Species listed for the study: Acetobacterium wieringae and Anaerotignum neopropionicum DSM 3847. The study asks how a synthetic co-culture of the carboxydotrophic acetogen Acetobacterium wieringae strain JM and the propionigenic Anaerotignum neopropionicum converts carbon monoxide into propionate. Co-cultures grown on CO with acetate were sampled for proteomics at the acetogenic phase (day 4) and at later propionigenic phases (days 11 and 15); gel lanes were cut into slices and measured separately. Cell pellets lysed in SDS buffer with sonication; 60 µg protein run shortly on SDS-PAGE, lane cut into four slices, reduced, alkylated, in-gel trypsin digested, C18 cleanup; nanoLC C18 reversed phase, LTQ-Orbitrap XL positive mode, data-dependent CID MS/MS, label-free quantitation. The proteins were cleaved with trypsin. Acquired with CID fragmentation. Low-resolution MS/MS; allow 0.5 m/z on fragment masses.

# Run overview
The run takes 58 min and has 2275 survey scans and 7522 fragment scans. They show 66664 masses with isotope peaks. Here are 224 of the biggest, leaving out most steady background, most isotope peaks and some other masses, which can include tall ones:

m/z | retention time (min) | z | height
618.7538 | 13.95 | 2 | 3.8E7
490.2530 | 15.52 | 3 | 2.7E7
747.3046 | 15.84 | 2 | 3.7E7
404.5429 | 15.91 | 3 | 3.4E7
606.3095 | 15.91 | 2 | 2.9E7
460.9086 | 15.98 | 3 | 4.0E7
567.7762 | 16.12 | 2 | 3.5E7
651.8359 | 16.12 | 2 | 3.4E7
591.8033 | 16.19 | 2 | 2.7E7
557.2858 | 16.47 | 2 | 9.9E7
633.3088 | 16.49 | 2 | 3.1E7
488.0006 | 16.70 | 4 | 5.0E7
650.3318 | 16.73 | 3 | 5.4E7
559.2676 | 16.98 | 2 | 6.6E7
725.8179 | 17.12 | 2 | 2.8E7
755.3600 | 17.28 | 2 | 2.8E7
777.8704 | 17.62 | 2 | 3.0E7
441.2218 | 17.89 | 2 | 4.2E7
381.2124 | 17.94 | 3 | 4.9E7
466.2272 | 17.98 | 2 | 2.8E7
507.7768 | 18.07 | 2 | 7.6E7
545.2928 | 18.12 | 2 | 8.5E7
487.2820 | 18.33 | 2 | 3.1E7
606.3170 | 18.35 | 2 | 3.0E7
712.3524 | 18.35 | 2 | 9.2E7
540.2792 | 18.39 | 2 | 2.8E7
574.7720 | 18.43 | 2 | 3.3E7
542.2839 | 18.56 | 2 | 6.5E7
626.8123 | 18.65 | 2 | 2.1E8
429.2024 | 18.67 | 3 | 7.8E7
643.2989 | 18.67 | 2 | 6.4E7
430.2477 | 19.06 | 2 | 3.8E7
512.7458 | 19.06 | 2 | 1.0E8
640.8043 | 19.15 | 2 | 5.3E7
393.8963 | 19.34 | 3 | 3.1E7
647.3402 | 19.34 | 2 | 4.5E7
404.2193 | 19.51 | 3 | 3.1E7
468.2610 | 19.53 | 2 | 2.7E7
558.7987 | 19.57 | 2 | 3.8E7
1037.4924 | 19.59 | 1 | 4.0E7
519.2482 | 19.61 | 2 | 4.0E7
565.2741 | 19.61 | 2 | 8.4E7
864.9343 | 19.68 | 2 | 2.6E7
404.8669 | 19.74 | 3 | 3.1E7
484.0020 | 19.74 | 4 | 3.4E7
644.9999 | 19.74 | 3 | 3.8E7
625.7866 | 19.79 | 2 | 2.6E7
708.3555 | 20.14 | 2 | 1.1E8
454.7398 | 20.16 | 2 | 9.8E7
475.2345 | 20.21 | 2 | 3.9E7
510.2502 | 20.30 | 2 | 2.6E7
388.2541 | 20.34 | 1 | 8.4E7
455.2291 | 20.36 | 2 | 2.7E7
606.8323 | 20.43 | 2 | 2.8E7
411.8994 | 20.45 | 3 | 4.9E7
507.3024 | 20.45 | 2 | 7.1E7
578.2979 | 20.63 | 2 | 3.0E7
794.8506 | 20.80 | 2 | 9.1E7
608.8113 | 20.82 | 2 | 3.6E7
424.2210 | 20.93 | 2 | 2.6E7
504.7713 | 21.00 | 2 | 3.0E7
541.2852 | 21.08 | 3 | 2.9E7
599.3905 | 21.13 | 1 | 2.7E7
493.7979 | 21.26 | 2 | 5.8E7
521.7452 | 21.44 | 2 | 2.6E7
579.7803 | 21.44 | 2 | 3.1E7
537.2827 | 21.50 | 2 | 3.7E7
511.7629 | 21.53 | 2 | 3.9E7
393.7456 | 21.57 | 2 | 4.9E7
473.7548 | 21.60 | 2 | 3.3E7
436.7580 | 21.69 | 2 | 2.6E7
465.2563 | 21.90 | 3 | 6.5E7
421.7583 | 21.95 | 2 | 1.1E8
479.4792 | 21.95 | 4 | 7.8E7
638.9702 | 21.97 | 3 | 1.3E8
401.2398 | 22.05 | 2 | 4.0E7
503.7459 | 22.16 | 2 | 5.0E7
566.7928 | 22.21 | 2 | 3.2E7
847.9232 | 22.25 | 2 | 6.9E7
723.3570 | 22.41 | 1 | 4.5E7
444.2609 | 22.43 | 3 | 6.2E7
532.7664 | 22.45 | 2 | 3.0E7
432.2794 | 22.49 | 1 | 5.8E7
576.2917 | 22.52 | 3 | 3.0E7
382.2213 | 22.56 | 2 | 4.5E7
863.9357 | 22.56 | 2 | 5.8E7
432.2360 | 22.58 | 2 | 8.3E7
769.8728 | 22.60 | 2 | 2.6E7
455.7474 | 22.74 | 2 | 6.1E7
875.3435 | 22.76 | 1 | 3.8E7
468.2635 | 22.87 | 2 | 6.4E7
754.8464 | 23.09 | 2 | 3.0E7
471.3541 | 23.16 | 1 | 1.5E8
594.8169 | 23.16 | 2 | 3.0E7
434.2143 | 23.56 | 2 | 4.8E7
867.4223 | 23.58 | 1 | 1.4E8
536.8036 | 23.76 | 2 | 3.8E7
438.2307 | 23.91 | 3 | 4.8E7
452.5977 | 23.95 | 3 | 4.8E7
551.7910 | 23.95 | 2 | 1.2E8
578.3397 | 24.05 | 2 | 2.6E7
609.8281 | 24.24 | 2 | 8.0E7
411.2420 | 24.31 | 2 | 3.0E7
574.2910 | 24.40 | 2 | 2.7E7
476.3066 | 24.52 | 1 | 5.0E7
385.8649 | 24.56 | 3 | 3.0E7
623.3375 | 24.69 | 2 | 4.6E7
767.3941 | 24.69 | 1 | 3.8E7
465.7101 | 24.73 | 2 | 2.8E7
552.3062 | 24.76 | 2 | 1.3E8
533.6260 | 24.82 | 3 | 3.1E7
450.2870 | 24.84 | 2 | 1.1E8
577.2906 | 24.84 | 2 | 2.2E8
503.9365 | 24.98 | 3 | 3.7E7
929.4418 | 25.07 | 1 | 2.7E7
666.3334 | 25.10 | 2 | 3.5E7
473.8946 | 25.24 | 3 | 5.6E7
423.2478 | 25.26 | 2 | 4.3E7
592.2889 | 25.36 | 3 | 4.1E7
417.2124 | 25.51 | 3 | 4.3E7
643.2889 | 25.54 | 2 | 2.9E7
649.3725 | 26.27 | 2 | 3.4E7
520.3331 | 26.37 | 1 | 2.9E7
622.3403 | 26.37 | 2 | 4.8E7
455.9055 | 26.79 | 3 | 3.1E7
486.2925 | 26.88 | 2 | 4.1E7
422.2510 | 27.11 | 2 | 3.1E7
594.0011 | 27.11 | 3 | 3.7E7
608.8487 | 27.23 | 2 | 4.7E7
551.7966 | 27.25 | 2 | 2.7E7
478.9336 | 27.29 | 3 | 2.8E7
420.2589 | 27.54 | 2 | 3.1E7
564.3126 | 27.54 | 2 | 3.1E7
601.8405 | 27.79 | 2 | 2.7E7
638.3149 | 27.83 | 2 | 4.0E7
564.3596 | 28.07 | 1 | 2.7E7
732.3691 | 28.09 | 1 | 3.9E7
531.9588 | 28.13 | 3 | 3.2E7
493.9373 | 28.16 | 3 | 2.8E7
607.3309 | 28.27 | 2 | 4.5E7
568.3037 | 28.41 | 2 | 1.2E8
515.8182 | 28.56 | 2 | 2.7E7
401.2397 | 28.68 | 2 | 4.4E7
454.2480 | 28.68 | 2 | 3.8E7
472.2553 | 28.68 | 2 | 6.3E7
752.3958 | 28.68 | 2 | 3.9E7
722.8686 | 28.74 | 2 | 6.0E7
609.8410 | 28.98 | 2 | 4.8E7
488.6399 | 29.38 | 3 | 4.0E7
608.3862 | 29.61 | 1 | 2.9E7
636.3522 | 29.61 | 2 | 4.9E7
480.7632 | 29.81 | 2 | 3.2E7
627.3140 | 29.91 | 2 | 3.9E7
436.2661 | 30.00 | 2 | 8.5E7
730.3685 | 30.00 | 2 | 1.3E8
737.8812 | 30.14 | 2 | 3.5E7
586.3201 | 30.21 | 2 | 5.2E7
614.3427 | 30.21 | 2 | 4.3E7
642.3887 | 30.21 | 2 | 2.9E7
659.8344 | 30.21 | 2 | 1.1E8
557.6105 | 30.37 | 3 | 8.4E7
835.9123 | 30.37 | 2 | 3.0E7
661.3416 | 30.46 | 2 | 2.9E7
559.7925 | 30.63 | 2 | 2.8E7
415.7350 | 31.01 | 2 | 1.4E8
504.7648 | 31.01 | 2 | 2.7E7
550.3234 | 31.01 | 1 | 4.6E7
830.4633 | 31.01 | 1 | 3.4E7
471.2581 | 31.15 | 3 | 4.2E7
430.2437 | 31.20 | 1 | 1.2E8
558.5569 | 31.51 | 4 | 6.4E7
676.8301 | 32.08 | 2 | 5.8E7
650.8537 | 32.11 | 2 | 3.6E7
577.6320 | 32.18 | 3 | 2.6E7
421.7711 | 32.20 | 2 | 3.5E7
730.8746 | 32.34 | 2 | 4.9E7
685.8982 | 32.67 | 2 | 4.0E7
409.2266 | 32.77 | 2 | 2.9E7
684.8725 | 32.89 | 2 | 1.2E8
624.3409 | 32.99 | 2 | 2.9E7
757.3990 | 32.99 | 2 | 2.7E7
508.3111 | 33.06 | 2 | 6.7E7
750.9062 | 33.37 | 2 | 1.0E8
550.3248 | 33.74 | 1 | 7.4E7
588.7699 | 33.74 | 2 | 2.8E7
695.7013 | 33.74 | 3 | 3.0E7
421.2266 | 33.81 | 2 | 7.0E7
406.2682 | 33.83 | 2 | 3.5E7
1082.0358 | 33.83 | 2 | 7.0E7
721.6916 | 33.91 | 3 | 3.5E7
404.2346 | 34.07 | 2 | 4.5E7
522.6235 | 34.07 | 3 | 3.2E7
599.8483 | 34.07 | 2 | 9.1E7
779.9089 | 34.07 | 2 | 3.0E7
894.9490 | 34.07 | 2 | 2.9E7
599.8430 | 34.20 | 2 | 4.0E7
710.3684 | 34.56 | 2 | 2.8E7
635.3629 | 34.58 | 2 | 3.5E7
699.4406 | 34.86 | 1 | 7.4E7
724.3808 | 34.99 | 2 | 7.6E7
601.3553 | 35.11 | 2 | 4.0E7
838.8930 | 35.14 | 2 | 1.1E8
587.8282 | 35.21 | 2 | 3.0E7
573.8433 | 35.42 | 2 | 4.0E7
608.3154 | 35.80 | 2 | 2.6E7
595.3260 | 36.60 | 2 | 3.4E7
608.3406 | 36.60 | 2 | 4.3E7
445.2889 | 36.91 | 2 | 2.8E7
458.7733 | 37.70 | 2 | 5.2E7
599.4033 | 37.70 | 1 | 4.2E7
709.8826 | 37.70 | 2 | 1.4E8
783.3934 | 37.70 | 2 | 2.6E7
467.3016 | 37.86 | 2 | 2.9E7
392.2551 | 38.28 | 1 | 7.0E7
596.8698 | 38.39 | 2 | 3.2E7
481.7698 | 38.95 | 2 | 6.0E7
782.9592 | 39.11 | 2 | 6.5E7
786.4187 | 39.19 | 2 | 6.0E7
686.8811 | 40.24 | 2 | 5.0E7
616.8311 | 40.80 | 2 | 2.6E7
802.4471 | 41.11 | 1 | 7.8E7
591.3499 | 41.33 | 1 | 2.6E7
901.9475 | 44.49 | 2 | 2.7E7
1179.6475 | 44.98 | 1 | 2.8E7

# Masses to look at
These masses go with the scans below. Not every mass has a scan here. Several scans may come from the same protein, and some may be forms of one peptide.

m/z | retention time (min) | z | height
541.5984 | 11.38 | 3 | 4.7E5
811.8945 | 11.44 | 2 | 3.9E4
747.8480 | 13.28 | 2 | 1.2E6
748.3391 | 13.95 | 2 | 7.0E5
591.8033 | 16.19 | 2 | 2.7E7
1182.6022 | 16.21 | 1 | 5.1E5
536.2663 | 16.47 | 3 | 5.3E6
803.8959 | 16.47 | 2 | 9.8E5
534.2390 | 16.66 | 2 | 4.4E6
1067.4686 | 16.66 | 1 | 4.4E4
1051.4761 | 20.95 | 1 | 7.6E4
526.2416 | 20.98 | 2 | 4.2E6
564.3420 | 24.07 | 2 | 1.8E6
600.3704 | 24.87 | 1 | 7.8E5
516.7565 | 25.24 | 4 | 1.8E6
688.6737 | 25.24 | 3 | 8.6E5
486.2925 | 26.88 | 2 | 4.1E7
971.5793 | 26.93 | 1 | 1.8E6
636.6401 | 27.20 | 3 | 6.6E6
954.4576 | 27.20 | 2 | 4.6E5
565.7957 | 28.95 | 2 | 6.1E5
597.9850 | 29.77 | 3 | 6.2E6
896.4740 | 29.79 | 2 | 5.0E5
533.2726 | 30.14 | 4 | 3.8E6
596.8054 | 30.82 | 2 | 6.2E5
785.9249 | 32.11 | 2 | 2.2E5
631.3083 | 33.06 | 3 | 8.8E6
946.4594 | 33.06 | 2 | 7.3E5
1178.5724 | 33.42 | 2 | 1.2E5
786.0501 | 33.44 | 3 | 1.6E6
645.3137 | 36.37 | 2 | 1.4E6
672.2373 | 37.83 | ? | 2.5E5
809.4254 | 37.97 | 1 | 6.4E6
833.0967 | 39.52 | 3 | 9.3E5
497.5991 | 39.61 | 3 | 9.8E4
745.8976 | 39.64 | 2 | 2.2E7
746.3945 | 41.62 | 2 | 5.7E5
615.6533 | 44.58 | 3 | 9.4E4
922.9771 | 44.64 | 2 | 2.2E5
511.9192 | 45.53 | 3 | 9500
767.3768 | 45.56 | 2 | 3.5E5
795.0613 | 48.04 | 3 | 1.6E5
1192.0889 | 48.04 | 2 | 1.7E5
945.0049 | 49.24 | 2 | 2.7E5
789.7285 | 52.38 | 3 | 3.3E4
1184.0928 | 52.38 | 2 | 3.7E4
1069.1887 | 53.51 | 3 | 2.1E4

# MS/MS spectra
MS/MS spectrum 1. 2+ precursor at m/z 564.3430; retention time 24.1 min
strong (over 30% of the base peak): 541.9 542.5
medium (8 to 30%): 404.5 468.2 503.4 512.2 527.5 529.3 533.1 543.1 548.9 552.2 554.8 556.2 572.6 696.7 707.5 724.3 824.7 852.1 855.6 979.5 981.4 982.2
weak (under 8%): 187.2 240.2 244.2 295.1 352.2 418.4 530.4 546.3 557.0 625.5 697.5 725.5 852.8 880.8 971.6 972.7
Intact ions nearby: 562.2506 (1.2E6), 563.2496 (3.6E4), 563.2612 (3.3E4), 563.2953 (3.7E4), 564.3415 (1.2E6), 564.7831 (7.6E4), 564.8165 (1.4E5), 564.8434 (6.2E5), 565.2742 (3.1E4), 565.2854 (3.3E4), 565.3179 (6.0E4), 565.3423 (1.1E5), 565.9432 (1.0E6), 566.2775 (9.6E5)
Leading candidate: RILEIVQEK
Reliability: 90%
Protein: AAA family ATPase (FXB42_03320, A0A5D0WV11, Acetobacterium wieringae)
Interpreted peaks:
- y4, 503.4
- b4, 512.2
- b5, 625.5
- b6, 724.3
- y8, 971.6
- b8, 981.4

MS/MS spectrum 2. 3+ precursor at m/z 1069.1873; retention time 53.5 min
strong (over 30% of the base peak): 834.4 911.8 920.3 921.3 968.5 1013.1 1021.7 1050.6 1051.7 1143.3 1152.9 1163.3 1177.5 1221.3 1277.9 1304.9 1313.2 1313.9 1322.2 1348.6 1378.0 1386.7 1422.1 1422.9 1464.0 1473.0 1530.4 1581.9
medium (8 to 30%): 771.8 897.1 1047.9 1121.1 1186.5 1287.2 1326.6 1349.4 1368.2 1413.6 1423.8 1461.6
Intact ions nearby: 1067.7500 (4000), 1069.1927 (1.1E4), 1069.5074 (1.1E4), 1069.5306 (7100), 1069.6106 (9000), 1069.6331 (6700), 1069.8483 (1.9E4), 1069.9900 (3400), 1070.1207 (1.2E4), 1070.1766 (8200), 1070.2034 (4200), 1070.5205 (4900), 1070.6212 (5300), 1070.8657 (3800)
Leading candidate: DNIQHADGFLTNSETTLGQIESSLAEATDK
Reliability: 90%
Protein: Flagellin N-terminal domain-containing protein (FXB42_08720, A0A5D0WQ52, Acetobacterium wieringae)
Interpreted peaks:
- b14++, 771.8
- y8, 834.4
- y17++, 897.1
- y20++, 1047.9
- y10, 1050.6
- b21++, 1143.3
- y11, 1163.3
- b22++, 1186.5
- b25++, 1322.2
- b12, 1326.6
- y13, 1348.6
- y13 13C, 1349.4
- y26++, 1368.2
- b26++, 1386.7
- b13, 1413.6
- b27++, 1422.1
- y14, 1461.6
- b28++, 1473.0
- b29++, 1530.4

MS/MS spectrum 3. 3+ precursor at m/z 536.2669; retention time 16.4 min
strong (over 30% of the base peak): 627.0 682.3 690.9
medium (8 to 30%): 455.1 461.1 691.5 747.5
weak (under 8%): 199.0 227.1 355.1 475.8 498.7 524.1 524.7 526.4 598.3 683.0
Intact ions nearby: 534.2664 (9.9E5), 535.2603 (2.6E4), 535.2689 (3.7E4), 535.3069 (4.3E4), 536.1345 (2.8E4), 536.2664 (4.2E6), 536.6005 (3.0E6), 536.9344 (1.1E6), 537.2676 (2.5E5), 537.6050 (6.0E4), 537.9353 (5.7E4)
Leading candidate: ILQGMNGTTSEGDRK
Reliability: 90%
Protein: Flagellin N-terminal domain-containing protein (FXB42_08720, A0A5D0WQ52, Acetobacterium wieringae)
Interpreted peaks:
- a2, 199.0
- b2, 227.1
- b3, 355.1
- y13-H2O+++, 455.1
- y13+++, 461.1
- y14+++, 498.7
- b5-NH3, 526.4
- y11++, 598.3
- y12++, 627.0
- y13-H2O++ or y13-NH3++, 682.3
- y13++, 690.9
- y6, 691.5
- y14++, 747.5

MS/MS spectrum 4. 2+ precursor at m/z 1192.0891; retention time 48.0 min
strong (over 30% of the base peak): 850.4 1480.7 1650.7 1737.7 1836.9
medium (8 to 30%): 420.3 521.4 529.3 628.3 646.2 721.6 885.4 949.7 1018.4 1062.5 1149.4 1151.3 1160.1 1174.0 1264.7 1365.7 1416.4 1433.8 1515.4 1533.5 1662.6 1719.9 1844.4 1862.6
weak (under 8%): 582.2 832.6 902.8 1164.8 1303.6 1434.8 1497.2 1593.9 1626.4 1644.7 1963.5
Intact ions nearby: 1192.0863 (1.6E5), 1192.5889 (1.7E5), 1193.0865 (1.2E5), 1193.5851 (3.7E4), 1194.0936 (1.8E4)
Leading candidate: TGM[Oxidation]AGLVSGLDTDSLVESLTSASR
Reliability: 99%
Protein: Flagellar hook-associated protein 2 (FXB42_08965, A0A5D0WPJ0, Acetobacterium wieringae)
Interpreted peaks:
- y4, 420.3
- y5, 521.4
- b6-H2O, 529.3
- b7-H2O, 628.3
- b7, 646.2
- y7, 721.6
- y8, 850.4
- b10-H2O, 885.4
- y9, 949.7
- b11, 1018.4
- y10, 1062.5
- y11, 1149.4
- y12, 1264.7
- b14-H2O, 1303.6
- y13, 1365.7
- b15-H2O, 1416.4
- y14, 1480.7
- b16, 1533.5
- y15, 1593.9
- b17-H2O, 1644.7
- y16, 1650.7
- b17, 1662.6
- y17, 1737.7
- y18, 1836.9
- b19, 1862.6

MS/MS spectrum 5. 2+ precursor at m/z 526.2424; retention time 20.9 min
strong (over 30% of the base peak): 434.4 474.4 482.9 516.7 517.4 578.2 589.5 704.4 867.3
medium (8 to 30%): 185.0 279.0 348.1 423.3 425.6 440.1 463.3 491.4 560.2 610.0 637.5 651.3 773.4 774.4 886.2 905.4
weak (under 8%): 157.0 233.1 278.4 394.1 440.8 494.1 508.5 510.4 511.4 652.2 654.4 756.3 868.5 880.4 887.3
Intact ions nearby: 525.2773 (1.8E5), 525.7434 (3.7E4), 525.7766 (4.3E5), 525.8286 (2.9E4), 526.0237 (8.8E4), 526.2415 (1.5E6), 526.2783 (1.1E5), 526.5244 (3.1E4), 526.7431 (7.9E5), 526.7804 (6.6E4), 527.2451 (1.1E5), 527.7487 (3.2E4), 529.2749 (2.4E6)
Leading candidate: SPYDDPVMK
Reliability: 99%
Protein: AAA family ATPase (FXB42_03320, A0A5D0WV11, Acetobacterium wieringae)
Interpreted peaks:
- a2, 157.0
- b2, 185.0
- y2, 278.4
- b3, 348.1
- y7++, 434.4
- b4, 463.3
- y4, 474.4
- y8++, 482.9
- prec-H2O++, 517.4
- b5-H2O, 560.2
- b5, 578.2
- y5, 589.5
- y6, 704.4
- b7-H2O, 756.3
- b7, 774.4
- y7, 867.3
- y7 13C, 868.5
- b8, 905.4

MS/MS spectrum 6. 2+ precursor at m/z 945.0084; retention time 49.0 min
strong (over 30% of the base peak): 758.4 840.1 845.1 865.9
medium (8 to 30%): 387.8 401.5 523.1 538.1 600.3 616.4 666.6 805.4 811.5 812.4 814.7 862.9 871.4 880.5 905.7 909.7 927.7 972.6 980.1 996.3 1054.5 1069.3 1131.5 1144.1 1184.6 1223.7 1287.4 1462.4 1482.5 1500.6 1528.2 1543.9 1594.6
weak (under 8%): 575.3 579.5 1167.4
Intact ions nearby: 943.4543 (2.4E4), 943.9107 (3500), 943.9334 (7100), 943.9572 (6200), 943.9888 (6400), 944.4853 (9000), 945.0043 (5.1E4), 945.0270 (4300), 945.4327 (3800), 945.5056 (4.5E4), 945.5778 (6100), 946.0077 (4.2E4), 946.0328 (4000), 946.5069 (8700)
Leading candidate: none found

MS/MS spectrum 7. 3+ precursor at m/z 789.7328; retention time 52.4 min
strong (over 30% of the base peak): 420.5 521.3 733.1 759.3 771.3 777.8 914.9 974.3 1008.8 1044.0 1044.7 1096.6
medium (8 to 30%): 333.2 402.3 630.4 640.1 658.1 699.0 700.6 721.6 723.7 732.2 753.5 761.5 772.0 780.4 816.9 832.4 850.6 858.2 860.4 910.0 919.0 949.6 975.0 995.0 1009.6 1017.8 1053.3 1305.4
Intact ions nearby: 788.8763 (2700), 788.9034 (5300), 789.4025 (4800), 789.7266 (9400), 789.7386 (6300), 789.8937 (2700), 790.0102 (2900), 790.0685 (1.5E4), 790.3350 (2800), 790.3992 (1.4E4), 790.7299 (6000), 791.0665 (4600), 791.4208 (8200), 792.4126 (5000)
Against scan 4, this peptide measures about 15.99 Da lighter. Shared peaks include scan 4's y4, y5, y7, y8 and y9. Moved by the same mass: scan 4's b7 to 630.4.
Leading candidate: TGMAGLVSGLDTDSLVESLTSASR
Reliability: 90%
Protein: Flagellar hook-associated protein 2 (FXB42_08965, A0A5D0WPJ0, Acetobacterium wieringae)
Interpreted peaks:
- y3, 333.2
- y4-H2O, 402.3
- y4, 420.5
- y5, 521.3
- b7, 630.4
- y7, 721.6
- y14-H2O++, 732.2
- b16++, 759.3
- y8, 850.6
- y18++, 919.0
- y9, 949.6
- b20++, 974.3
- b22-H2O++ or y10-H2O, 1044.7

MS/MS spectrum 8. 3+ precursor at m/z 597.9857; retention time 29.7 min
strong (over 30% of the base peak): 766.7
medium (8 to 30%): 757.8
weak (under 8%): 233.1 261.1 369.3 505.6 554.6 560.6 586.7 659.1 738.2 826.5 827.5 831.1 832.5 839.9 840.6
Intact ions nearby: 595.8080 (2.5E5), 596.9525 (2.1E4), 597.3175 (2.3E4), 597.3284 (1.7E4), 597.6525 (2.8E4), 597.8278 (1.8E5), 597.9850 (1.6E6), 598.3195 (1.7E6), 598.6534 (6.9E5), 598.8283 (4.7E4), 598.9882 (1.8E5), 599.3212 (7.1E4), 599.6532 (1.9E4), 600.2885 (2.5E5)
Leading candidate: LFGGTNNQKPFEVVGGK
Reliability: 90%
Protein: Flagellin N-terminal domain-containing protein (FXB42_08720, A0A5D0WQ52, Acetobacterium wieringae)
Interpreted peaks:
- a2, 233.1
- y16+++, 560.6
- y14++, 738.2
- y15++ or b14++, 766.7
- y16++, 839.9

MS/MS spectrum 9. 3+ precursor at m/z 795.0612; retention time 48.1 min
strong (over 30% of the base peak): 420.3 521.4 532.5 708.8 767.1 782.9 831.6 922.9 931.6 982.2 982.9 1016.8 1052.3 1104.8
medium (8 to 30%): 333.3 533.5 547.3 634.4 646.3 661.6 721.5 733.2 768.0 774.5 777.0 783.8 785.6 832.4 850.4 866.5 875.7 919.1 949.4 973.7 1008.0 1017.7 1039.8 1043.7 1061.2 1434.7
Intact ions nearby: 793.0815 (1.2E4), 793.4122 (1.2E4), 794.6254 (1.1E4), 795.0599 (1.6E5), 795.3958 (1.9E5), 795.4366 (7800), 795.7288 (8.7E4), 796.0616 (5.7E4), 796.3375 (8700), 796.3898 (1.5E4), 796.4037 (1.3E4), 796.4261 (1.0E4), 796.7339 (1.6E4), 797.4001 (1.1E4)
Same neutral mass as scan 4, at another charge and at about the same time. Recurring here: that scan's b7, y4, y5, y7, y8 and y9.
Leading candidate: TGM[Oxidation]AGLVSGLDTDSLVESLTSASR
Reliability: 90%
Protein: Flagellar hook-associated protein 2 (FXB42_08965, A0A5D0WPJ0, Acetobacterium wieringae)
Interpreted peaks:
- y3, 333.3
- y4, 420.3
- y5, 521.4
- b6, 547.3
- y6, 634.4
- b7, 646.3
- b14++, 661.6
- b15-H2O++, 708.8
- y7, 721.5
- b16++, 767.1
- y8, 850.4
- b18-H2O++, 866.5
- b18++, 875.7
- y18++, 919.1
- b19-H2O++, 922.9
- y9, 949.4
- b20-H2O++, 973.7
- b20++, 982.2
- y21++, 1039.8
- b15, 1434.7

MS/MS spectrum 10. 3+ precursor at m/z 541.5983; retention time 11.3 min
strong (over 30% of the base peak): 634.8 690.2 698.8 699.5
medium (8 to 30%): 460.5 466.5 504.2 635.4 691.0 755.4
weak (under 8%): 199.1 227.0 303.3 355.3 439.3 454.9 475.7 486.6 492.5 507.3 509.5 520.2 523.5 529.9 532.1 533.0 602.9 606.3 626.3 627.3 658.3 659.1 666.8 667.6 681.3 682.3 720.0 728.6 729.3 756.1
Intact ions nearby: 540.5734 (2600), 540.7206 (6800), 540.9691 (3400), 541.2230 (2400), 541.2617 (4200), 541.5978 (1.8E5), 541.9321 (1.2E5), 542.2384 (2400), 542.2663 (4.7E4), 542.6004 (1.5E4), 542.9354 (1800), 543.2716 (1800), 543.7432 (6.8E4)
Against scan 3, this peptide measures about 15.99 Da heavier. Shared peaks include that scan's b2. Shifted by that mass, divided by the ion's charge: scan 3's y11++ to 606.3, y12++ to 634.8, y13++ to 698.8, y14++ to 755.4, y14+++ to 504.2.
Leading candidate: ILQGM[Oxidation]NGTTSEGDRK
Reliability: 99%
Protein: Flagellin N-terminal domain-containing protein (FXB42_08720, A0A5D0WQ52, Acetobacterium wieringae)
Interpreted peaks:
- a2, 199.1
- b2, 227.0
- y13-H2O+++ or y13-NH3+++, 460.5
- y9++, 475.7
- y14+++, 504.2
- y11++, 606.3
- y12++, 634.8
- y13++, 698.8
- y14++, 755.4

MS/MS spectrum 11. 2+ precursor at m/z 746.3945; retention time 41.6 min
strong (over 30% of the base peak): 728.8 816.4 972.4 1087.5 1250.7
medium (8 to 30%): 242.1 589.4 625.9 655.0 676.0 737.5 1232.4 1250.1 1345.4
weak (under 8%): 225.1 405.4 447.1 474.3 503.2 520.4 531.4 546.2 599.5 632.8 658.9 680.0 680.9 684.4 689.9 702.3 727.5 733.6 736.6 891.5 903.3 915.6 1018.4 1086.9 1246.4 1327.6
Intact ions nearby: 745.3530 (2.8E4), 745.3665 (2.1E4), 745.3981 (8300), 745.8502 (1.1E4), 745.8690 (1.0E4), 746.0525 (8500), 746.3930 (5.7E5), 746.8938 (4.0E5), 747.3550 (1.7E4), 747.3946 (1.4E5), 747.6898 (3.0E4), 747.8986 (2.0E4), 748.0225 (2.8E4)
Leading candidate: LQYN[Deamidated]GVNLDDLVK
Reliability: 99%
Protein: Flagellin N-terminal domain-containing protein (FXB42_08720, A0A5D0WQ52, Acetobacterium wieringae)
Interpreted peaks:
- b2-NH3, 225.1
- b2, 242.1
- b3, 405.4
- y4, 474.3
- b4-NH3, 503.2
- b4, 520.4
- y5, 589.4
- y11++, 625.9
- b6, 676.0
- y12-H2O++, 680.9
- y6-H2O, 684.4
- y12++, 689.9
- y6, 702.3
- prec-H2O++, 737.5
- y7, 816.4
- b8, 903.3
- y8, 915.6
- y9, 972.4
- b9, 1018.4
- y10, 1087.5
- y11-H2O, 1232.4
- b11, 1246.4
- y11, 1250.7
- b12-H2O, 1327.6
- b12, 1345.4

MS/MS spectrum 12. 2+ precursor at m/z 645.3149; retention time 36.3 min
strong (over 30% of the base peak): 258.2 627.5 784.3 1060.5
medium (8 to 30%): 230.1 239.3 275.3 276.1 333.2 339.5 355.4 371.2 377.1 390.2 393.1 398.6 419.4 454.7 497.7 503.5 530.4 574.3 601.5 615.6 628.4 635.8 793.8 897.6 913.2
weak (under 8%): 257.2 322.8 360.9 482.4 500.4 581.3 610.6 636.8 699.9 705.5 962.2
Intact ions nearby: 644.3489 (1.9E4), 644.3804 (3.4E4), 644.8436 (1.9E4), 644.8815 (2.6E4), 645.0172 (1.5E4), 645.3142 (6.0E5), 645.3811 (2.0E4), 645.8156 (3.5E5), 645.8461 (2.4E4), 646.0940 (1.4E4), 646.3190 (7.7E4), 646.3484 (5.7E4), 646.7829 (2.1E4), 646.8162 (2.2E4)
Leading candidate: TQYLEFMTTR
Reliability: 99%
Protein: Flagellin N-terminal domain-containing protein (FXB42_08720, A0A5D0WQ52, Acetobacterium wieringae)
Interpreted peaks:
- b2, 230.1
- y2-H2O, 258.2
- y2, 276.1
- y3, 377.1
- b3, 393.1
- y6, 784.3
- b7, 913.2
- y8, 1060.5

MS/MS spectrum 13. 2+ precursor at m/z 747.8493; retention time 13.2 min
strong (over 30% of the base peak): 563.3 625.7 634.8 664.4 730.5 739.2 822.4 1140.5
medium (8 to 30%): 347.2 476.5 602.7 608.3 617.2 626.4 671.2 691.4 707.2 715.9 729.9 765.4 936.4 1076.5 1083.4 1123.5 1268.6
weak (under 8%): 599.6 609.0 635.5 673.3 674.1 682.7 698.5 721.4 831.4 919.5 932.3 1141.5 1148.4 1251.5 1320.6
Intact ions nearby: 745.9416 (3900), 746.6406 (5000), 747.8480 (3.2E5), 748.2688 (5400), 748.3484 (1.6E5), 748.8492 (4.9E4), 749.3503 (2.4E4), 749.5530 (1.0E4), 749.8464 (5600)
Leading candidate: ILQGM[Oxidation]NGTTSEGDR
Reliability: 99%
Protein: Flagellin N-terminal domain-containing protein (FXB42_08720, A0A5D0WQ52, Acetobacterium wieringae)
Interpreted peaks:
- y3, 347.2
- y5, 563.3
- y12++, 634.8
- y6, 664.4
- b6, 673.3
- y13++, 691.4
- b7, 730.5
- prec-H2O++, 739.2
- y7, 765.4
- y8, 822.4
- b8, 831.4
- y9-NH3, 919.5
- y9, 936.4
- y10, 1083.4
- y11-NH3, 1123.5
- y11, 1140.5
- y11 13C, 1141.5
- y12-NH3, 1251.5
- y12, 1268.6
- b13, 1320.6

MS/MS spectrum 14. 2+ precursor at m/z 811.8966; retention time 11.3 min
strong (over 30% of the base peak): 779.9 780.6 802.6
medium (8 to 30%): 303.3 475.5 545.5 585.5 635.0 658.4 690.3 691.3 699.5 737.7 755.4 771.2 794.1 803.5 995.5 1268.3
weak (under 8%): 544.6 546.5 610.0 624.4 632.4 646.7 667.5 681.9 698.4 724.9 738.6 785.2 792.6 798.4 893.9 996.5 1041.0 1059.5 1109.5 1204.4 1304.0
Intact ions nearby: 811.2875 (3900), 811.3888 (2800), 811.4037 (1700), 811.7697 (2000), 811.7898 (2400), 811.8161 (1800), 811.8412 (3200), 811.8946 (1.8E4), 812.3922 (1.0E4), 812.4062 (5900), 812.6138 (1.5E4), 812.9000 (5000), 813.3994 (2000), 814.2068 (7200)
Against scan 13, this peptide measures about 128.09 Da heavier. Moved by the same mass, divided by the ion's charge: that scan's y3 to 475.5 (y4 here), y6 to 792.6 (y7 here), y13++ to 755.4 (y14++ here).
Leading candidate: ILQGM[Oxidation]NGTTSEGDRK
Reliability: 99%
Protein: Flagellin N-terminal domain-containing protein (FXB42_08720, A0A5D0WQ52, Acetobacterium wieringae)
Interpreted peaks:
- y2, 303.3
- y4, 475.5
- y12++, 635.0
- y14++, 755.4
- y7, 792.6
- prec-H2O++, 802.6

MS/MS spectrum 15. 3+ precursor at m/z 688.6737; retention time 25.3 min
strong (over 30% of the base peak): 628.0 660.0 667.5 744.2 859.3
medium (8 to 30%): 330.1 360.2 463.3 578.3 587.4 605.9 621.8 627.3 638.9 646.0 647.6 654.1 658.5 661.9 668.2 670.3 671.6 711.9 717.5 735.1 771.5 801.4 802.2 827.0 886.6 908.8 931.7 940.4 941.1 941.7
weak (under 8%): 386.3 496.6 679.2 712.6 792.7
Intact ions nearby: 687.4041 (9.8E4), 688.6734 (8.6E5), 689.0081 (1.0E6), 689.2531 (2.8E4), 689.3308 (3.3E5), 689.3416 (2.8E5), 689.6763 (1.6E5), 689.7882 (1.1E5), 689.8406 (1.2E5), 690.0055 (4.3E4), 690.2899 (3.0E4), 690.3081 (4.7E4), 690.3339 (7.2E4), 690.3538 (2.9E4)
Compared with scan 5, this peptide measures about 1012.53 Da heavier. Recurring here: that scan's b4 and b5. Moved by the same mass, divided by the ion's charge: scan 5's y7++ to 940.4 (y16++ here).
Leading candidate: SPYDDPVM[Oxidation]KEDIANLGKR
Reliability: 99%
Protein: AAA family ATPase (FXB42_03320, A0A5D0WV11, Acetobacterium wieringae)
Interpreted peaks:
- y3, 360.2
- y7++, 386.3
- b4, 463.3
- y13+++, 496.6
- b5, 578.3
- y5, 587.4
- y11++, 646.0
- b11++, 647.6
- y6, 658.5
- y17+++, 660.0
- y13-H2O++, 735.1
- y13++, 744.2
- y7, 771.5
- y14-H2O++, 792.7
- y14++, 801.4
- y15++, 859.3
- y8, 886.6
- y16-H2O++, 931.7
- y16++, 940.4

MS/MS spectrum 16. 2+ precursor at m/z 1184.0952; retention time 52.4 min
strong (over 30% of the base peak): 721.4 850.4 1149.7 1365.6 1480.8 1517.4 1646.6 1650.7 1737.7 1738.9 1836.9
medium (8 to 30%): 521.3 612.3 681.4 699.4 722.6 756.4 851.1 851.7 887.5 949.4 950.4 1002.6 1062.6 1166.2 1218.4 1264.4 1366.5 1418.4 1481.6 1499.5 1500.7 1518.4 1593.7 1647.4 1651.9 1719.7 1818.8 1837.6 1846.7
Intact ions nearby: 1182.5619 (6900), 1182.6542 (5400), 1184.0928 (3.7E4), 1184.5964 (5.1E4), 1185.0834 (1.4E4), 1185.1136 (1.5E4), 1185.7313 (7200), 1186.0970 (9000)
Same neutral mass as scan 7, at another charge and at about the same time. Recurring here: that scan's y5, y7, y8 and y9.
Leading candidate: TGMAGLVSGLDTDSLVESLTSASR
Reliability: 99%
Protein: Flagellar hook-associated protein 2 (FXB42_08965, A0A5D0WPJ0, Acetobacterium wieringae)
Interpreted peaks:
- y5, 521.3
- b7-H2O, 612.3
- b8-H2O, 699.4
- y7, 721.4
- y7 13C, 722.6
- b9-H2O, 756.4
- y8, 850.4
- b10, 887.5
- y9, 949.4
- y9 13C, 950.4
- b11, 1002.6
- y10, 1062.6
- y11, 1149.7
- b13, 1218.4
- y12, 1264.4
- y13, 1365.6
- y13 13C, 1366.5
- b15, 1418.4
- y14, 1480.8
- y14 13C, 1481.6
- b16, 1517.4
- b16 13C, 1518.4
- y15, 1593.7
- b17, 1646.6
- b17 13C, 1647.4
- y16, 1650.7
- y16 13C, 1651.9
- y17-H2O, 1719.7
- y17, 1737.7
- y17 13C, 1738.9
- y18-H2O or a19, 1818.8
- y18, 1836.9
- b19, 1846.7

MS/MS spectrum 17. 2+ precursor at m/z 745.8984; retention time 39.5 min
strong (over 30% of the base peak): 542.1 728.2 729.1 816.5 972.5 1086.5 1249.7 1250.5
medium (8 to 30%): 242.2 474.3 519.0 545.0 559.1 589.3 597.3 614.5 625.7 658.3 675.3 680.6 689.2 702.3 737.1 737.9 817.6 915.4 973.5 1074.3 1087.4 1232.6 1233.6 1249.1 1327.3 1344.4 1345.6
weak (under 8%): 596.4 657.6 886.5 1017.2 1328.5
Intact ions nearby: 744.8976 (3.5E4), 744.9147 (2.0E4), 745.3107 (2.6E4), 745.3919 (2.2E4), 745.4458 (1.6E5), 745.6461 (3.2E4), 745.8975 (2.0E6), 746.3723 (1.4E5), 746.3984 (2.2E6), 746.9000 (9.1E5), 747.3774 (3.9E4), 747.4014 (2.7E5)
Relative to scan 11, this peptide measures about 0.99 Da lighter. Recurring here: that scan's b2, y4, y5, y6, y7, y8, y9 and y11++.
Leading candidate: LQYNGVNLDDLVK
Reliability: 99%
Protein: Flagellin N-terminal domain-containing protein (FXB42_08720, A0A5D0WQ52, Acetobacterium wieringae)
Interpreted peaks:
- b2, 242.2
- y4, 474.3
- b4, 519.0
- b5-NH3, 559.1
- y5, 589.3
- y11++, 625.7
- b6-H2O, 657.6
- b6-NH3, 658.3
- b6, 675.3
- y12++, 689.2
- y6, 702.3
- prec-H2O++, 737.1
- y7, 816.5
- y7 13C, 817.6
- y8, 915.4
- y9, 972.5
- y9 13C, 973.5
- y10, 1086.5
- y10 13C, 1087.4
- y11-NH3, 1232.6
- y11-NH3 13C, 1233.6
- y11, 1249.7

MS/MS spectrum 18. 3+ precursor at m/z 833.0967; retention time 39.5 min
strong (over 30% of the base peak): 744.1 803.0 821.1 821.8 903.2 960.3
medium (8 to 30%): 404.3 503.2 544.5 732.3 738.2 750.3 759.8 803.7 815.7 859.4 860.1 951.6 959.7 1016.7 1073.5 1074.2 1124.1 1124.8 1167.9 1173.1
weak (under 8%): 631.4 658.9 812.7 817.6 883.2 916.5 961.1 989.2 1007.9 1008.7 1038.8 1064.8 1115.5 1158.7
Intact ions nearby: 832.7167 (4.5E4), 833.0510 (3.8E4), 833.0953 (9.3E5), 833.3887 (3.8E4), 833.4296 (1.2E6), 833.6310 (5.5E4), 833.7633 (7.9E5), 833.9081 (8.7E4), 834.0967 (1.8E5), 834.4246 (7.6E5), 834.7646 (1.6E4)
Leading candidate: YSTNLNSLSSDLDKLNTQVATGR
Reliability: 90%
Protein: Flagellin N-terminal domain-containing protein (FXB42_08720, A0A5D0WQ52, Acetobacterium wieringae)
Interpreted peaks:
- y4, 404.3
- y5, 503.2
- y10++, 544.5
- y6, 631.4
- y7, 732.3
- y14++, 759.8
- y15++, 803.0
- b15-H2O++, 817.6
- y16++, 859.4
- y17++, 903.2
- y9, 959.7
- y18++, 960.3
- b18-H2O++, 989.2
- y19++, 1016.7
- y20++, 1073.5
- y21++, 1124.1
- y22-H2O++, 1158.7
- y22++, 1167.9

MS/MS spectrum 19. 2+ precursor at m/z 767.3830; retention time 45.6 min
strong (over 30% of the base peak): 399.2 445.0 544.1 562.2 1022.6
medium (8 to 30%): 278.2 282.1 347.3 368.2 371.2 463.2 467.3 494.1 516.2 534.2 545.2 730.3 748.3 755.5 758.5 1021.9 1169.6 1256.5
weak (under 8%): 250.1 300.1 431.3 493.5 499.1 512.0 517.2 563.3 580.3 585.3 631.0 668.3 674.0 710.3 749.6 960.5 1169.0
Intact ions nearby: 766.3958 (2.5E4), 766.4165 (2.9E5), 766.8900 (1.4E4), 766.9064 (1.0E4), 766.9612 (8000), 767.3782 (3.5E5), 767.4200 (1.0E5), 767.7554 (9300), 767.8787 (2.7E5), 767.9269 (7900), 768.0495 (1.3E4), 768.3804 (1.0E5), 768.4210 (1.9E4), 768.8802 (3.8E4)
Leading candidate: NYSFPGLSFIGM[Oxidation]GK
Reliability: 90%
Protein: Flagellin N-terminal domain-containing protein (FXB42_08720, A0A5D0WQ52, Acetobacterium wieringae)
Interpreted peaks:
- a2, 250.1
- b2, 278.2
- b3-H2O, 347.3
- y9++, 463.2
- b4-H2O, 494.1
- y11++, 585.3
- y6, 668.3
- y13++, 710.3
- y7, 755.5
- prec-H2O++, 758.5
- y10, 1022.6
- y11, 1169.6
- y12, 1256.5

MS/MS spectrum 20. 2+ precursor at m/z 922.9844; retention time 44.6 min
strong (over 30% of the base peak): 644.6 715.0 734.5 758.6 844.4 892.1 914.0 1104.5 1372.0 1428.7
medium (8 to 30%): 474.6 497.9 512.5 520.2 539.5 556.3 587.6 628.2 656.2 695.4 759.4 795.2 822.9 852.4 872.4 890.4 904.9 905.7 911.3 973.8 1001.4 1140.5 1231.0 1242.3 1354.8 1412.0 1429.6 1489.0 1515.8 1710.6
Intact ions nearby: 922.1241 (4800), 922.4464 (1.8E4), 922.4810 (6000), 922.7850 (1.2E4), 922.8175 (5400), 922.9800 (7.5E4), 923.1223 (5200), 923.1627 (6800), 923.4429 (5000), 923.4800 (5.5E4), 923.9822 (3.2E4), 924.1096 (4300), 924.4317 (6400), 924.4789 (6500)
Leading candidate: VTESPGGLMESLGLAGAGAK
Reliability: 90%
Protein: Flagellar hook-associated protein 2 (FXB42_08965, A0A5D0WPJ0, Acetobacterium wieringae)
Interpreted peaks:
- y7, 587.6
- b7, 628.2
- y8, 644.6
- y16++, 715.0
- y17++, 758.6
- y18++, 822.9
- y10, 844.4
- b9, 872.4
- prec-H2O++, 914.0
- b10, 1001.4
- y12, 1104.5
- y16, 1428.7
- y16 13C, 1429.6
- y17, 1515.8

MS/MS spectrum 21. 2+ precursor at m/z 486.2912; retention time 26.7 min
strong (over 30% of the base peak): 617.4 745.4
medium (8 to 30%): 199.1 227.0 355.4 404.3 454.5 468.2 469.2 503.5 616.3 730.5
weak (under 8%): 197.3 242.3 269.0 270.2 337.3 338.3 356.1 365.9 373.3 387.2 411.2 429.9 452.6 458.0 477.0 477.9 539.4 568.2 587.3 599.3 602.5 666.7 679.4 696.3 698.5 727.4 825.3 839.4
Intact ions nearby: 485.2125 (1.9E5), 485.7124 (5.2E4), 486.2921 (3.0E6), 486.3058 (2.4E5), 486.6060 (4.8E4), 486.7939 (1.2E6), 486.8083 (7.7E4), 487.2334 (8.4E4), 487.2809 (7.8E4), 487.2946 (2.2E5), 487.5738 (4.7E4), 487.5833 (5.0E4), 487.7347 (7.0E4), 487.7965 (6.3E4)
Against scan 1, the neutral mass is about 156.10 Da lighter. Moved by the same mass: scan 1's b4 to 356.1 (b3 here), b5 to 469.2 (b4 here), b6 to 568.2 (b5 here), b8 to 825.3 (b7 here).
Leading candidate: ILEIVQEK
Reliability: 99%
Protein: AAA family ATPase (FXB42_03320, A0A5D0WV11, Acetobacterium wieringae)
Interpreted peaks:
- a2, 199.1
- b2, 227.0
- b3-H2O, 338.3
- b3, 356.1
- y6++, 373.3
- y3-NH3, 387.2
- y3, 404.3
- y7++, 429.9
- b4, 469.2
- b5, 568.2
- y5-NH3, 599.3
- y5, 616.3
- b6-NH3, 679.4
- b6, 696.3
- y6-H2O, 727.4
- y6, 745.4
- b7, 825.3

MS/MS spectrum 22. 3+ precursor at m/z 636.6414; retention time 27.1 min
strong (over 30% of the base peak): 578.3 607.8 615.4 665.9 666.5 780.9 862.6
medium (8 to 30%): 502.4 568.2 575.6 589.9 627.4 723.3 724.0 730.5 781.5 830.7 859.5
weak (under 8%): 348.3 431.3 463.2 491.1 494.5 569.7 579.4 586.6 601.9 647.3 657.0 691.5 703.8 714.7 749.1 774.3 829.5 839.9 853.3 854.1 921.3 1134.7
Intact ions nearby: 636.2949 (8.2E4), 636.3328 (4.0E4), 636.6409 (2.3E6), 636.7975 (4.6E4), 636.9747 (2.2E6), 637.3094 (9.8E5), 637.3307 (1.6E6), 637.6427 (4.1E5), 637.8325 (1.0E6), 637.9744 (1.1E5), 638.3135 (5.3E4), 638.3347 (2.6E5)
Against scan 15, this peptide measures about 156.10 Da lighter. The peaks in common include that scan's b4 and b5. Moved by the same mass, divided by the ion's charge: that scan's y5 to 431.3 (y4 here), y6 to 502.4 (y5 here), y7 to 615.4 (y6 here), y8 to 730.5 (y7 here), y11++ to 568.2 (y10++ here).
Leading candidate: SPYDDPVM[Oxidation]KEDIANLGK
Reliability: 99%
Protein: AAA family ATPase (FXB42_03320, A0A5D0WV11, Acetobacterium wieringae)
Interpreted peaks:
- b3, 348.3
- y4, 431.3
- b4, 463.2
- y9++, 494.5
- y5, 502.4
- y10++, 568.2
- y15+++, 575.6
- b5, 578.3
- b5 13C, 579.4
- b10++, 589.9
- y16+++, 607.8
- y6, 615.4
- y12-H2O++, 657.0
- y12++, 665.9
- b12++, 703.8
- y13++, 723.3
- y7, 730.5
- b7, 774.3
- y14++, 780.9
- y8, 859.5
- y15++, 862.6
- b8, 921.3
- y10, 1134.7

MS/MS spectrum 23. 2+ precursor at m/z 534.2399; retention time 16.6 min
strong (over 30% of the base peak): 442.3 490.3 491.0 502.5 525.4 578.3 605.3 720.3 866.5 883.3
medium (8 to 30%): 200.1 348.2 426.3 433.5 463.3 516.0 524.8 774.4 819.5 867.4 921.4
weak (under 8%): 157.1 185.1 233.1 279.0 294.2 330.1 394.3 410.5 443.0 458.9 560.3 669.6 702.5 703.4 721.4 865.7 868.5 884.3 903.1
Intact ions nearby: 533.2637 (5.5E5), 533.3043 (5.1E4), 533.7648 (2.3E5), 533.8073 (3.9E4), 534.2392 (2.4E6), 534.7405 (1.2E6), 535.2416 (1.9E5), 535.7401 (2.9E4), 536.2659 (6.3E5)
Against scan 5, the neutral mass is about 16.00 Da heavier. The peaks in common include that scan's b2, b3, b4, b5 and b7. Moved by the same mass: that scan's b8 to 921.4, y2 to 294.2, y4 to 490.3, y5 to 605.3, y6 to 720.3.
Leading candidate: SPYDDPVM[Oxidation]K
Reliability: 99%
Protein: AAA family ATPase (FXB42_03320, A0A5D0WV11, Acetobacterium wieringae)
Interpreted peaks:
- a2, 157.1
- b2, 185.1
- y2, 294.2
- b3-H2O, 330.1
- b3, 348.2
- y7-H2O++, 433.5
- y7++, 442.3
- b4, 463.3
- y4, 490.3
- y8++, 491.0
- prec-H2O++, 525.4
- b5-H2O, 560.3
- b5, 578.3
- y5, 605.3
- y6-H2O, 702.5
- y6-NH3, 703.4
- y6, 720.3
- y6 13C, 721.4
- b7, 774.4
- y7, 883.3
- y7 13C, 884.3
- b8, 921.4

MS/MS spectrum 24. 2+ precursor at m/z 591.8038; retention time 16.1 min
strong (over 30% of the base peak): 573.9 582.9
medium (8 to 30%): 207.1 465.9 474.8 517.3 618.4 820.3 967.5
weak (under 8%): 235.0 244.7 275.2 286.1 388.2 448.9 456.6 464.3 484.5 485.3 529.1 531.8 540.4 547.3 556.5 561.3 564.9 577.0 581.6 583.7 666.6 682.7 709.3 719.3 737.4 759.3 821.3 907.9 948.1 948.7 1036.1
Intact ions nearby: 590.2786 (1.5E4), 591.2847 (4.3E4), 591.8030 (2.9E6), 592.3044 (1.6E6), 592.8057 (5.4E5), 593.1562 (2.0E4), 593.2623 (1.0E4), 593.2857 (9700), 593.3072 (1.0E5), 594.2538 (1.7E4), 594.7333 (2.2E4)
Leading candidate: AYQTTTEIGAK
Reliability: 99%
Protein: Flagellin N-terminal domain-containing protein (FXB42_08720, A0A5D0WQ52, Acetobacterium wieringae)
Interpreted peaks:
- a2, 207.1
- b2, 235.0
- y3, 275.2
- y4, 388.2
- b4, 464.3
- y9-H2O++, 465.9
- y9++, 474.8
- y5, 517.3
- b5-H2O, 547.3
- y10++, 556.5
- prec-H2O++, 582.9
- y6, 618.4
- y7, 719.3
- y8, 820.3
- y8 13C, 821.3

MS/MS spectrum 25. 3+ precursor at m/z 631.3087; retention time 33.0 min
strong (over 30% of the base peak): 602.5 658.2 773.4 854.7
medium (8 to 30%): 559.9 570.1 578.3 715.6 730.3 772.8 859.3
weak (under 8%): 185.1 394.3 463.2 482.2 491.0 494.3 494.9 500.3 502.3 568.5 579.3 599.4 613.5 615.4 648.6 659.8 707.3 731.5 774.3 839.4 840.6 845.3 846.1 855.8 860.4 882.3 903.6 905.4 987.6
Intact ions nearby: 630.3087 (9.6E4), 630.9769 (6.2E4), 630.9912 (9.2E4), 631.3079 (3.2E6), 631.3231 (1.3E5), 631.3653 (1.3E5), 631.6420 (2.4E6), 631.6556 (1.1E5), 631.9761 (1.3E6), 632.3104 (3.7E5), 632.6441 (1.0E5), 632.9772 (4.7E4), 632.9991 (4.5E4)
Compared with scan 22, the neutral mass is about 16.00 Da lighter. Recurring here: that scan's b4, b5, y5, y6, y7, y8 and y9++. Moved by the same mass, divided by the ion's charge: that scan's b8 to 905.4, y10++ to 559.9, y12++ to 658.2, y13++ to 715.6, y14++ to 772.8.
Leading candidate: SPYDDPVMKEDIANLGK
Reliability: 99%
Protein: AAA family ATPase (FXB42_03320, A0A5D0WV11, Acetobacterium wieringae)
Interpreted peaks:
- b2, 185.1
- b4, 463.2
- y9++, 494.3
- y5, 502.3
- y10++, 559.9
- y15+++, 570.1
- b5, 578.3
- b5 13C, 579.3
- y16+++, 602.5
- y6, 615.4
- y12++, 658.2
- y13++, 715.6
- y7, 730.3
- y14++, 772.8
- y15++, 854.7
- y8, 859.3
- y8 13C, 860.4
- b8, 905.4
- y9, 987.6

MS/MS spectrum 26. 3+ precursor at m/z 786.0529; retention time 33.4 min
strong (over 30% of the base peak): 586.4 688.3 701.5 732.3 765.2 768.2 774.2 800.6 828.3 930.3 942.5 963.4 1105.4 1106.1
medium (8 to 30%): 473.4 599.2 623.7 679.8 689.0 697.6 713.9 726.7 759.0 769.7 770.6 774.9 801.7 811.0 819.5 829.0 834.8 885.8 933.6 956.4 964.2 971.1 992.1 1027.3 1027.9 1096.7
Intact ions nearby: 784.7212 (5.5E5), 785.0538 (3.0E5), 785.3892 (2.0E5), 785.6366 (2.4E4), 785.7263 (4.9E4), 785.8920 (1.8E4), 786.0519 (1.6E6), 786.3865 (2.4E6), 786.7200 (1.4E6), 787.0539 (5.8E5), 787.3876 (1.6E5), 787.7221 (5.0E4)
Leading candidate: GSTEANKLENDSM[Oxidation]YVDIGLGVK
Reliability: 99%
Protein: Flagellin N-terminal domain-containing protein (FXB42_08720, A0A5D0WQ52, Acetobacterium wieringae)
Interpreted peaks:
- y5, 473.4
- y6, 586.4
- y11++, 599.2
- b12++, 623.7
- b7, 688.3
- b13++, 697.6
- y7, 701.5
- y13++, 713.9
- y8, 800.6
- y8 13C, 801.7
- b15-H2O++, 819.5
- b15++, 828.3
- y15++, 834.8
- b16++, 885.8
- b9, 930.3
- b17-H2O++, 933.6
- b17++, 942.5
- y17++, 956.4
- y9, 963.4
- b18++, 971.1
- b19++, 1027.9
- b21-H2O++, 1096.7
- b21++, 1105.4

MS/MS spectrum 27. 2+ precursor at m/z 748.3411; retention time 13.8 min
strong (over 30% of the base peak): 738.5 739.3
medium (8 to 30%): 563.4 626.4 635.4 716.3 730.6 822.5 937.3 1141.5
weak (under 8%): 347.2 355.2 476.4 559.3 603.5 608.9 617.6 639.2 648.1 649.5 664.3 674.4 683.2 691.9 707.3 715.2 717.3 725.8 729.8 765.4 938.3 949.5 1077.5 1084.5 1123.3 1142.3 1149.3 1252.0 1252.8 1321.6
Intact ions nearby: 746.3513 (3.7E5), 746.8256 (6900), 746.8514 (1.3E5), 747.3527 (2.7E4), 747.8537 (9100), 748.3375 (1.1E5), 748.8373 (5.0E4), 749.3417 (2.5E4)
Against scan 13, the neutral mass is about 0.98 Da heavier. The peaks in common include that scan's y3, y5, y6, y7, y8 and y13++.
Leading candidate: ILQGM[Oxidation]N[Deamidated]GTTSEGDR
Reliability: 99%
Protein: Flagellin N-terminal domain-containing protein (FXB42_08720, A0A5D0WQ52, Acetobacterium wieringae)
Interpreted peaks:
- y3, 347.2
- b3, 355.2
- y4, 476.4
- b5, 559.3
- y5, 563.4
- y12-H2O++, 626.4
- y12++, 635.4
- y6, 664.3
- b6, 674.4
- y13++, 691.9
- prec-H2O++, 739.3
- y7, 765.4
- y8, 822.5
- y9, 937.3
- y9 13C, 938.3
- y10, 1084.5
- y11, 1141.5
- y11 13C, 1142.3
- b13, 1321.6

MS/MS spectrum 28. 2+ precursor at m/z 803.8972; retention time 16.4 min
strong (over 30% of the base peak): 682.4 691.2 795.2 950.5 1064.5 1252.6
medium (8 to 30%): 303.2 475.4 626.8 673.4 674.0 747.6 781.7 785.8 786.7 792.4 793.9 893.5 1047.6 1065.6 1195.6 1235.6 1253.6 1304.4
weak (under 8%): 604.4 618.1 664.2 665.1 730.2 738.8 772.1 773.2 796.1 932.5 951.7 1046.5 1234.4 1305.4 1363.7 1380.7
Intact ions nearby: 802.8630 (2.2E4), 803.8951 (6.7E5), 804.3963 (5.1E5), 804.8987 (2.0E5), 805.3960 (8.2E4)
Relative to scan 14, this peptide measures about 16.00 Da lighter. Shared peaks include scan 14's y2, y4 and y7. Shifted by that mass, divided by the ion's charge: scan 14's y12++ to 626.8, y14++ to 747.6.
Leading candidate: ILQGMNGTTSEGDRK
Reliability: 99%
Protein: Flagellin N-terminal domain-containing protein (FXB42_08720, A0A5D0WQ52, Acetobacterium wieringae)
Interpreted peaks:
- y2, 303.2
- y4, 475.4
- y5, 604.4
- y12++, 626.8
- y6-H2O, 673.4
- y6 or y13++, 691.2
- y14++, 747.6
- y7, 792.4
- prec-H2O++, 795.2
- y8, 893.5
- y9-H2O, 932.5
- y9, 950.5
- y9 13C, 951.7
- y10-H2O, 1046.5
- y10-NH3, 1047.6
- y10, 1064.5
- y10 13C, 1065.6
- y11, 1195.6
- y12-NH3, 1235.6
- y12, 1252.6
- y12 13C, 1253.6
- y13-NH3, 1363.7
- y13, 1380.7

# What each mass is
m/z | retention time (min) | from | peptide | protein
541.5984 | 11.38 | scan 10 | ILQGM[Oxidation]NGTTSEGDRK | Flagellin N-terminal domain-containing protein (A0A5D0WQ52)
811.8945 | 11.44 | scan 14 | ILQGM[Oxidation]NGTTSEGDRK | Flagellin N-terminal domain-containing protein (A0A5D0WQ52)
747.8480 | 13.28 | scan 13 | ILQGM[Oxidation]NGTTSEGDR | Flagellin N-terminal domain-containing protein (A0A5D0WQ52)
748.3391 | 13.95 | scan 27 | ILQGM[Oxidation]N[Deamidated]GTTSEGDR | Flagellin N-terminal domain-containing protein (A0A5D0WQ52)
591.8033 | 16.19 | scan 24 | AYQTTTEIGAK | Flagellin N-terminal domain-containing protein (A0A5D0WQ52)
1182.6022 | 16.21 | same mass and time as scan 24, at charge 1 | AYQTTTEIGAK | Flagellin N-terminal domain-containing protein (A0A5D0WQ52)
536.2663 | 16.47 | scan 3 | ILQGMNGTTSEGDRK | Flagellin N-terminal domain-containing protein (A0A5D0WQ52)
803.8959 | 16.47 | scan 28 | ILQGMNGTTSEGDRK | Flagellin N-terminal domain-containing protein (A0A5D0WQ52)
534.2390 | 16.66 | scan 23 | SPYDDPVM[Oxidation]K | AAA family ATPase (A0A5D0WV11)
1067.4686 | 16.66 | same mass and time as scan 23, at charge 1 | SPYDDPVM[Oxidation]K | AAA family ATPase (A0A5D0WV11)
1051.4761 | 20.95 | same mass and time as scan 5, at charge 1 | SPYDDPVMK | AAA family ATPase (A0A5D0WV11)
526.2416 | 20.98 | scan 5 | SPYDDPVMK | AAA family ATPase (A0A5D0WV11)
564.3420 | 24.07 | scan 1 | RILEIVQEK | AAA family ATPase (A0A5D0WV11)
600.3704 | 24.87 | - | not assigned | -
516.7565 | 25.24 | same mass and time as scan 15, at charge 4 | SPYDDPVM[Oxidation]KEDIANLGKR | AAA family ATPase (A0A5D0WV11)
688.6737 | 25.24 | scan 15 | SPYDDPVM[Oxidation]KEDIANLGKR | AAA family ATPase (A0A5D0WV11)
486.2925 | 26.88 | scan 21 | ILEIVQEK | AAA family ATPase (A0A5D0WV11)
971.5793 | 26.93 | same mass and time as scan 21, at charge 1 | ILEIVQEK | AAA family ATPase (A0A5D0WV11)
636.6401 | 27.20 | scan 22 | SPYDDPVM[Oxidation]KEDIANLGK | AAA family ATPase (A0A5D0WV11)
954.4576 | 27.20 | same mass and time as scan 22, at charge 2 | SPYDDPVM[Oxidation]KEDIANLGK | AAA family ATPase (A0A5D0WV11)
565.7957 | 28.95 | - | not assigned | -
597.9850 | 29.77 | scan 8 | LFGGTNNQKPFEVVGGK | Flagellin N-terminal domain-containing protein (A0A5D0WQ52)
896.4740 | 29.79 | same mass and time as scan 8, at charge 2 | LFGGTNNQKPFEVVGGK | Flagellin N-terminal domain-containing protein (A0A5D0WQ52)
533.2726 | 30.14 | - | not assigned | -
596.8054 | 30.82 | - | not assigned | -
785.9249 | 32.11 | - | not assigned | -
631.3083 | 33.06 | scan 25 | SPYDDPVMKEDIANLGK | AAA family ATPase (A0A5D0WV11)
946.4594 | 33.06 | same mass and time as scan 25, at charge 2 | SPYDDPVMKEDIANLGK | AAA family ATPase (A0A5D0WV11)
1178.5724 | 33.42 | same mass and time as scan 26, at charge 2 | GSTEANKLENDSM[Oxidation]YVDIGLGVK | Flagellin N-terminal domain-containing protein (A0A5D0WQ52)
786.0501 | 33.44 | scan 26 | GSTEANKLENDSM[Oxidation]YVDIGLGVK | Flagellin N-terminal domain-containing protein (A0A5D0WQ52)
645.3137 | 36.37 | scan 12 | TQYLEFMTTR | Flagellin N-terminal domain-containing protein (A0A5D0WQ52)
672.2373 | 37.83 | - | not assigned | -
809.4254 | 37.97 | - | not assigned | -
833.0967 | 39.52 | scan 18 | YSTNLNSLSSDLDKLNTQVATGR | Flagellin N-terminal domain-containing protein (A0A5D0WQ52)
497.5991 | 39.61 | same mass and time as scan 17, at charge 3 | LQYNGVNLDDLVK | Flagellin N-terminal domain-containing protein (A0A5D0WQ52)
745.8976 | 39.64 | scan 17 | LQYNGVNLDDLVK | Flagellin N-terminal domain-containing protein (A0A5D0WQ52)
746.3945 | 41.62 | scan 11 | LQYN[Deamidated]GVNLDDLVK | Flagellin N-terminal domain-containing protein (A0A5D0WQ52)
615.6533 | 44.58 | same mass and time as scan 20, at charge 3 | VTESPGGLMESLGLAGAGAK | Flagellar hook-associated protein 2 (A0A5D0WPJ0)
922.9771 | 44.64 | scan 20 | VTESPGGLMESLGLAGAGAK | Flagellar hook-associated protein 2 (A0A5D0WPJ0)
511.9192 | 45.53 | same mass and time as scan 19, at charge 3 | NYSFPGLSFIGM[Oxidation]GK | Flagellin N-terminal domain-containing protein (A0A5D0WQ52)
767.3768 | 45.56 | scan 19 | NYSFPGLSFIGM[Oxidation]GK | Flagellin N-terminal domain-containing protein (A0A5D0WQ52)
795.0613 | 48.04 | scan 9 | TGM[Oxidation]AGLVSGLDTDSLVESLTSASR | Flagellar hook-associated protein 2 (A0A5D0WPJ0)
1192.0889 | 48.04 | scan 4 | TGM[Oxidation]AGLVSGLDTDSLVESLTSASR | Flagellar hook-associated protein 2 (A0A5D0WPJ0)
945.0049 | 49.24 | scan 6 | not assigned | -
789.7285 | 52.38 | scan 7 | TGMAGLVSGLDTDSLVESLTSASR | Flagellar hook-associated protein 2 (A0A5D0WPJ0)
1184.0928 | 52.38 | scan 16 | TGMAGLVSGLDTDSLVESLTSASR | Flagellar hook-associated protein 2 (A0A5D0WPJ0)
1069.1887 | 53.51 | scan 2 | DNIQHADGFLTNSETTLGQIESSLAEATDK | Flagellin N-terminal domain-containing protein (A0A5D0WQ52)

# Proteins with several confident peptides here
- Scans 1, 5, 15, 21, 22, 23 and 25: 5 peptides of AAA family ATPase (FXB42_03320, A0A5D0WV11, Acetobacterium wieringae). These scans cover residues 234-259 of its 261 residues.
- Scans 2, 3, 8, 10, 11, 12, 13, 14, 17, 18, 19, 24, 26, 27 and 28: 10 peptides of Flagellin N-terminal domain-containing protein (FXB42_08720, A0A5D0WQ52, Acetobacterium wieringae). These scans cover residues 12-34, 64-108, 134-185, 200-213 and 264-284 of its 338 residues.
- Scans 4, 7, 9, 16 and 20: 2 peptides of Flagellar hook-associated protein 2 (FXB42_08965, A0A5D0WPJ0, Acetobacterium wieringae). These scans cover residues 21-44 and 339-358 of its 634 residues.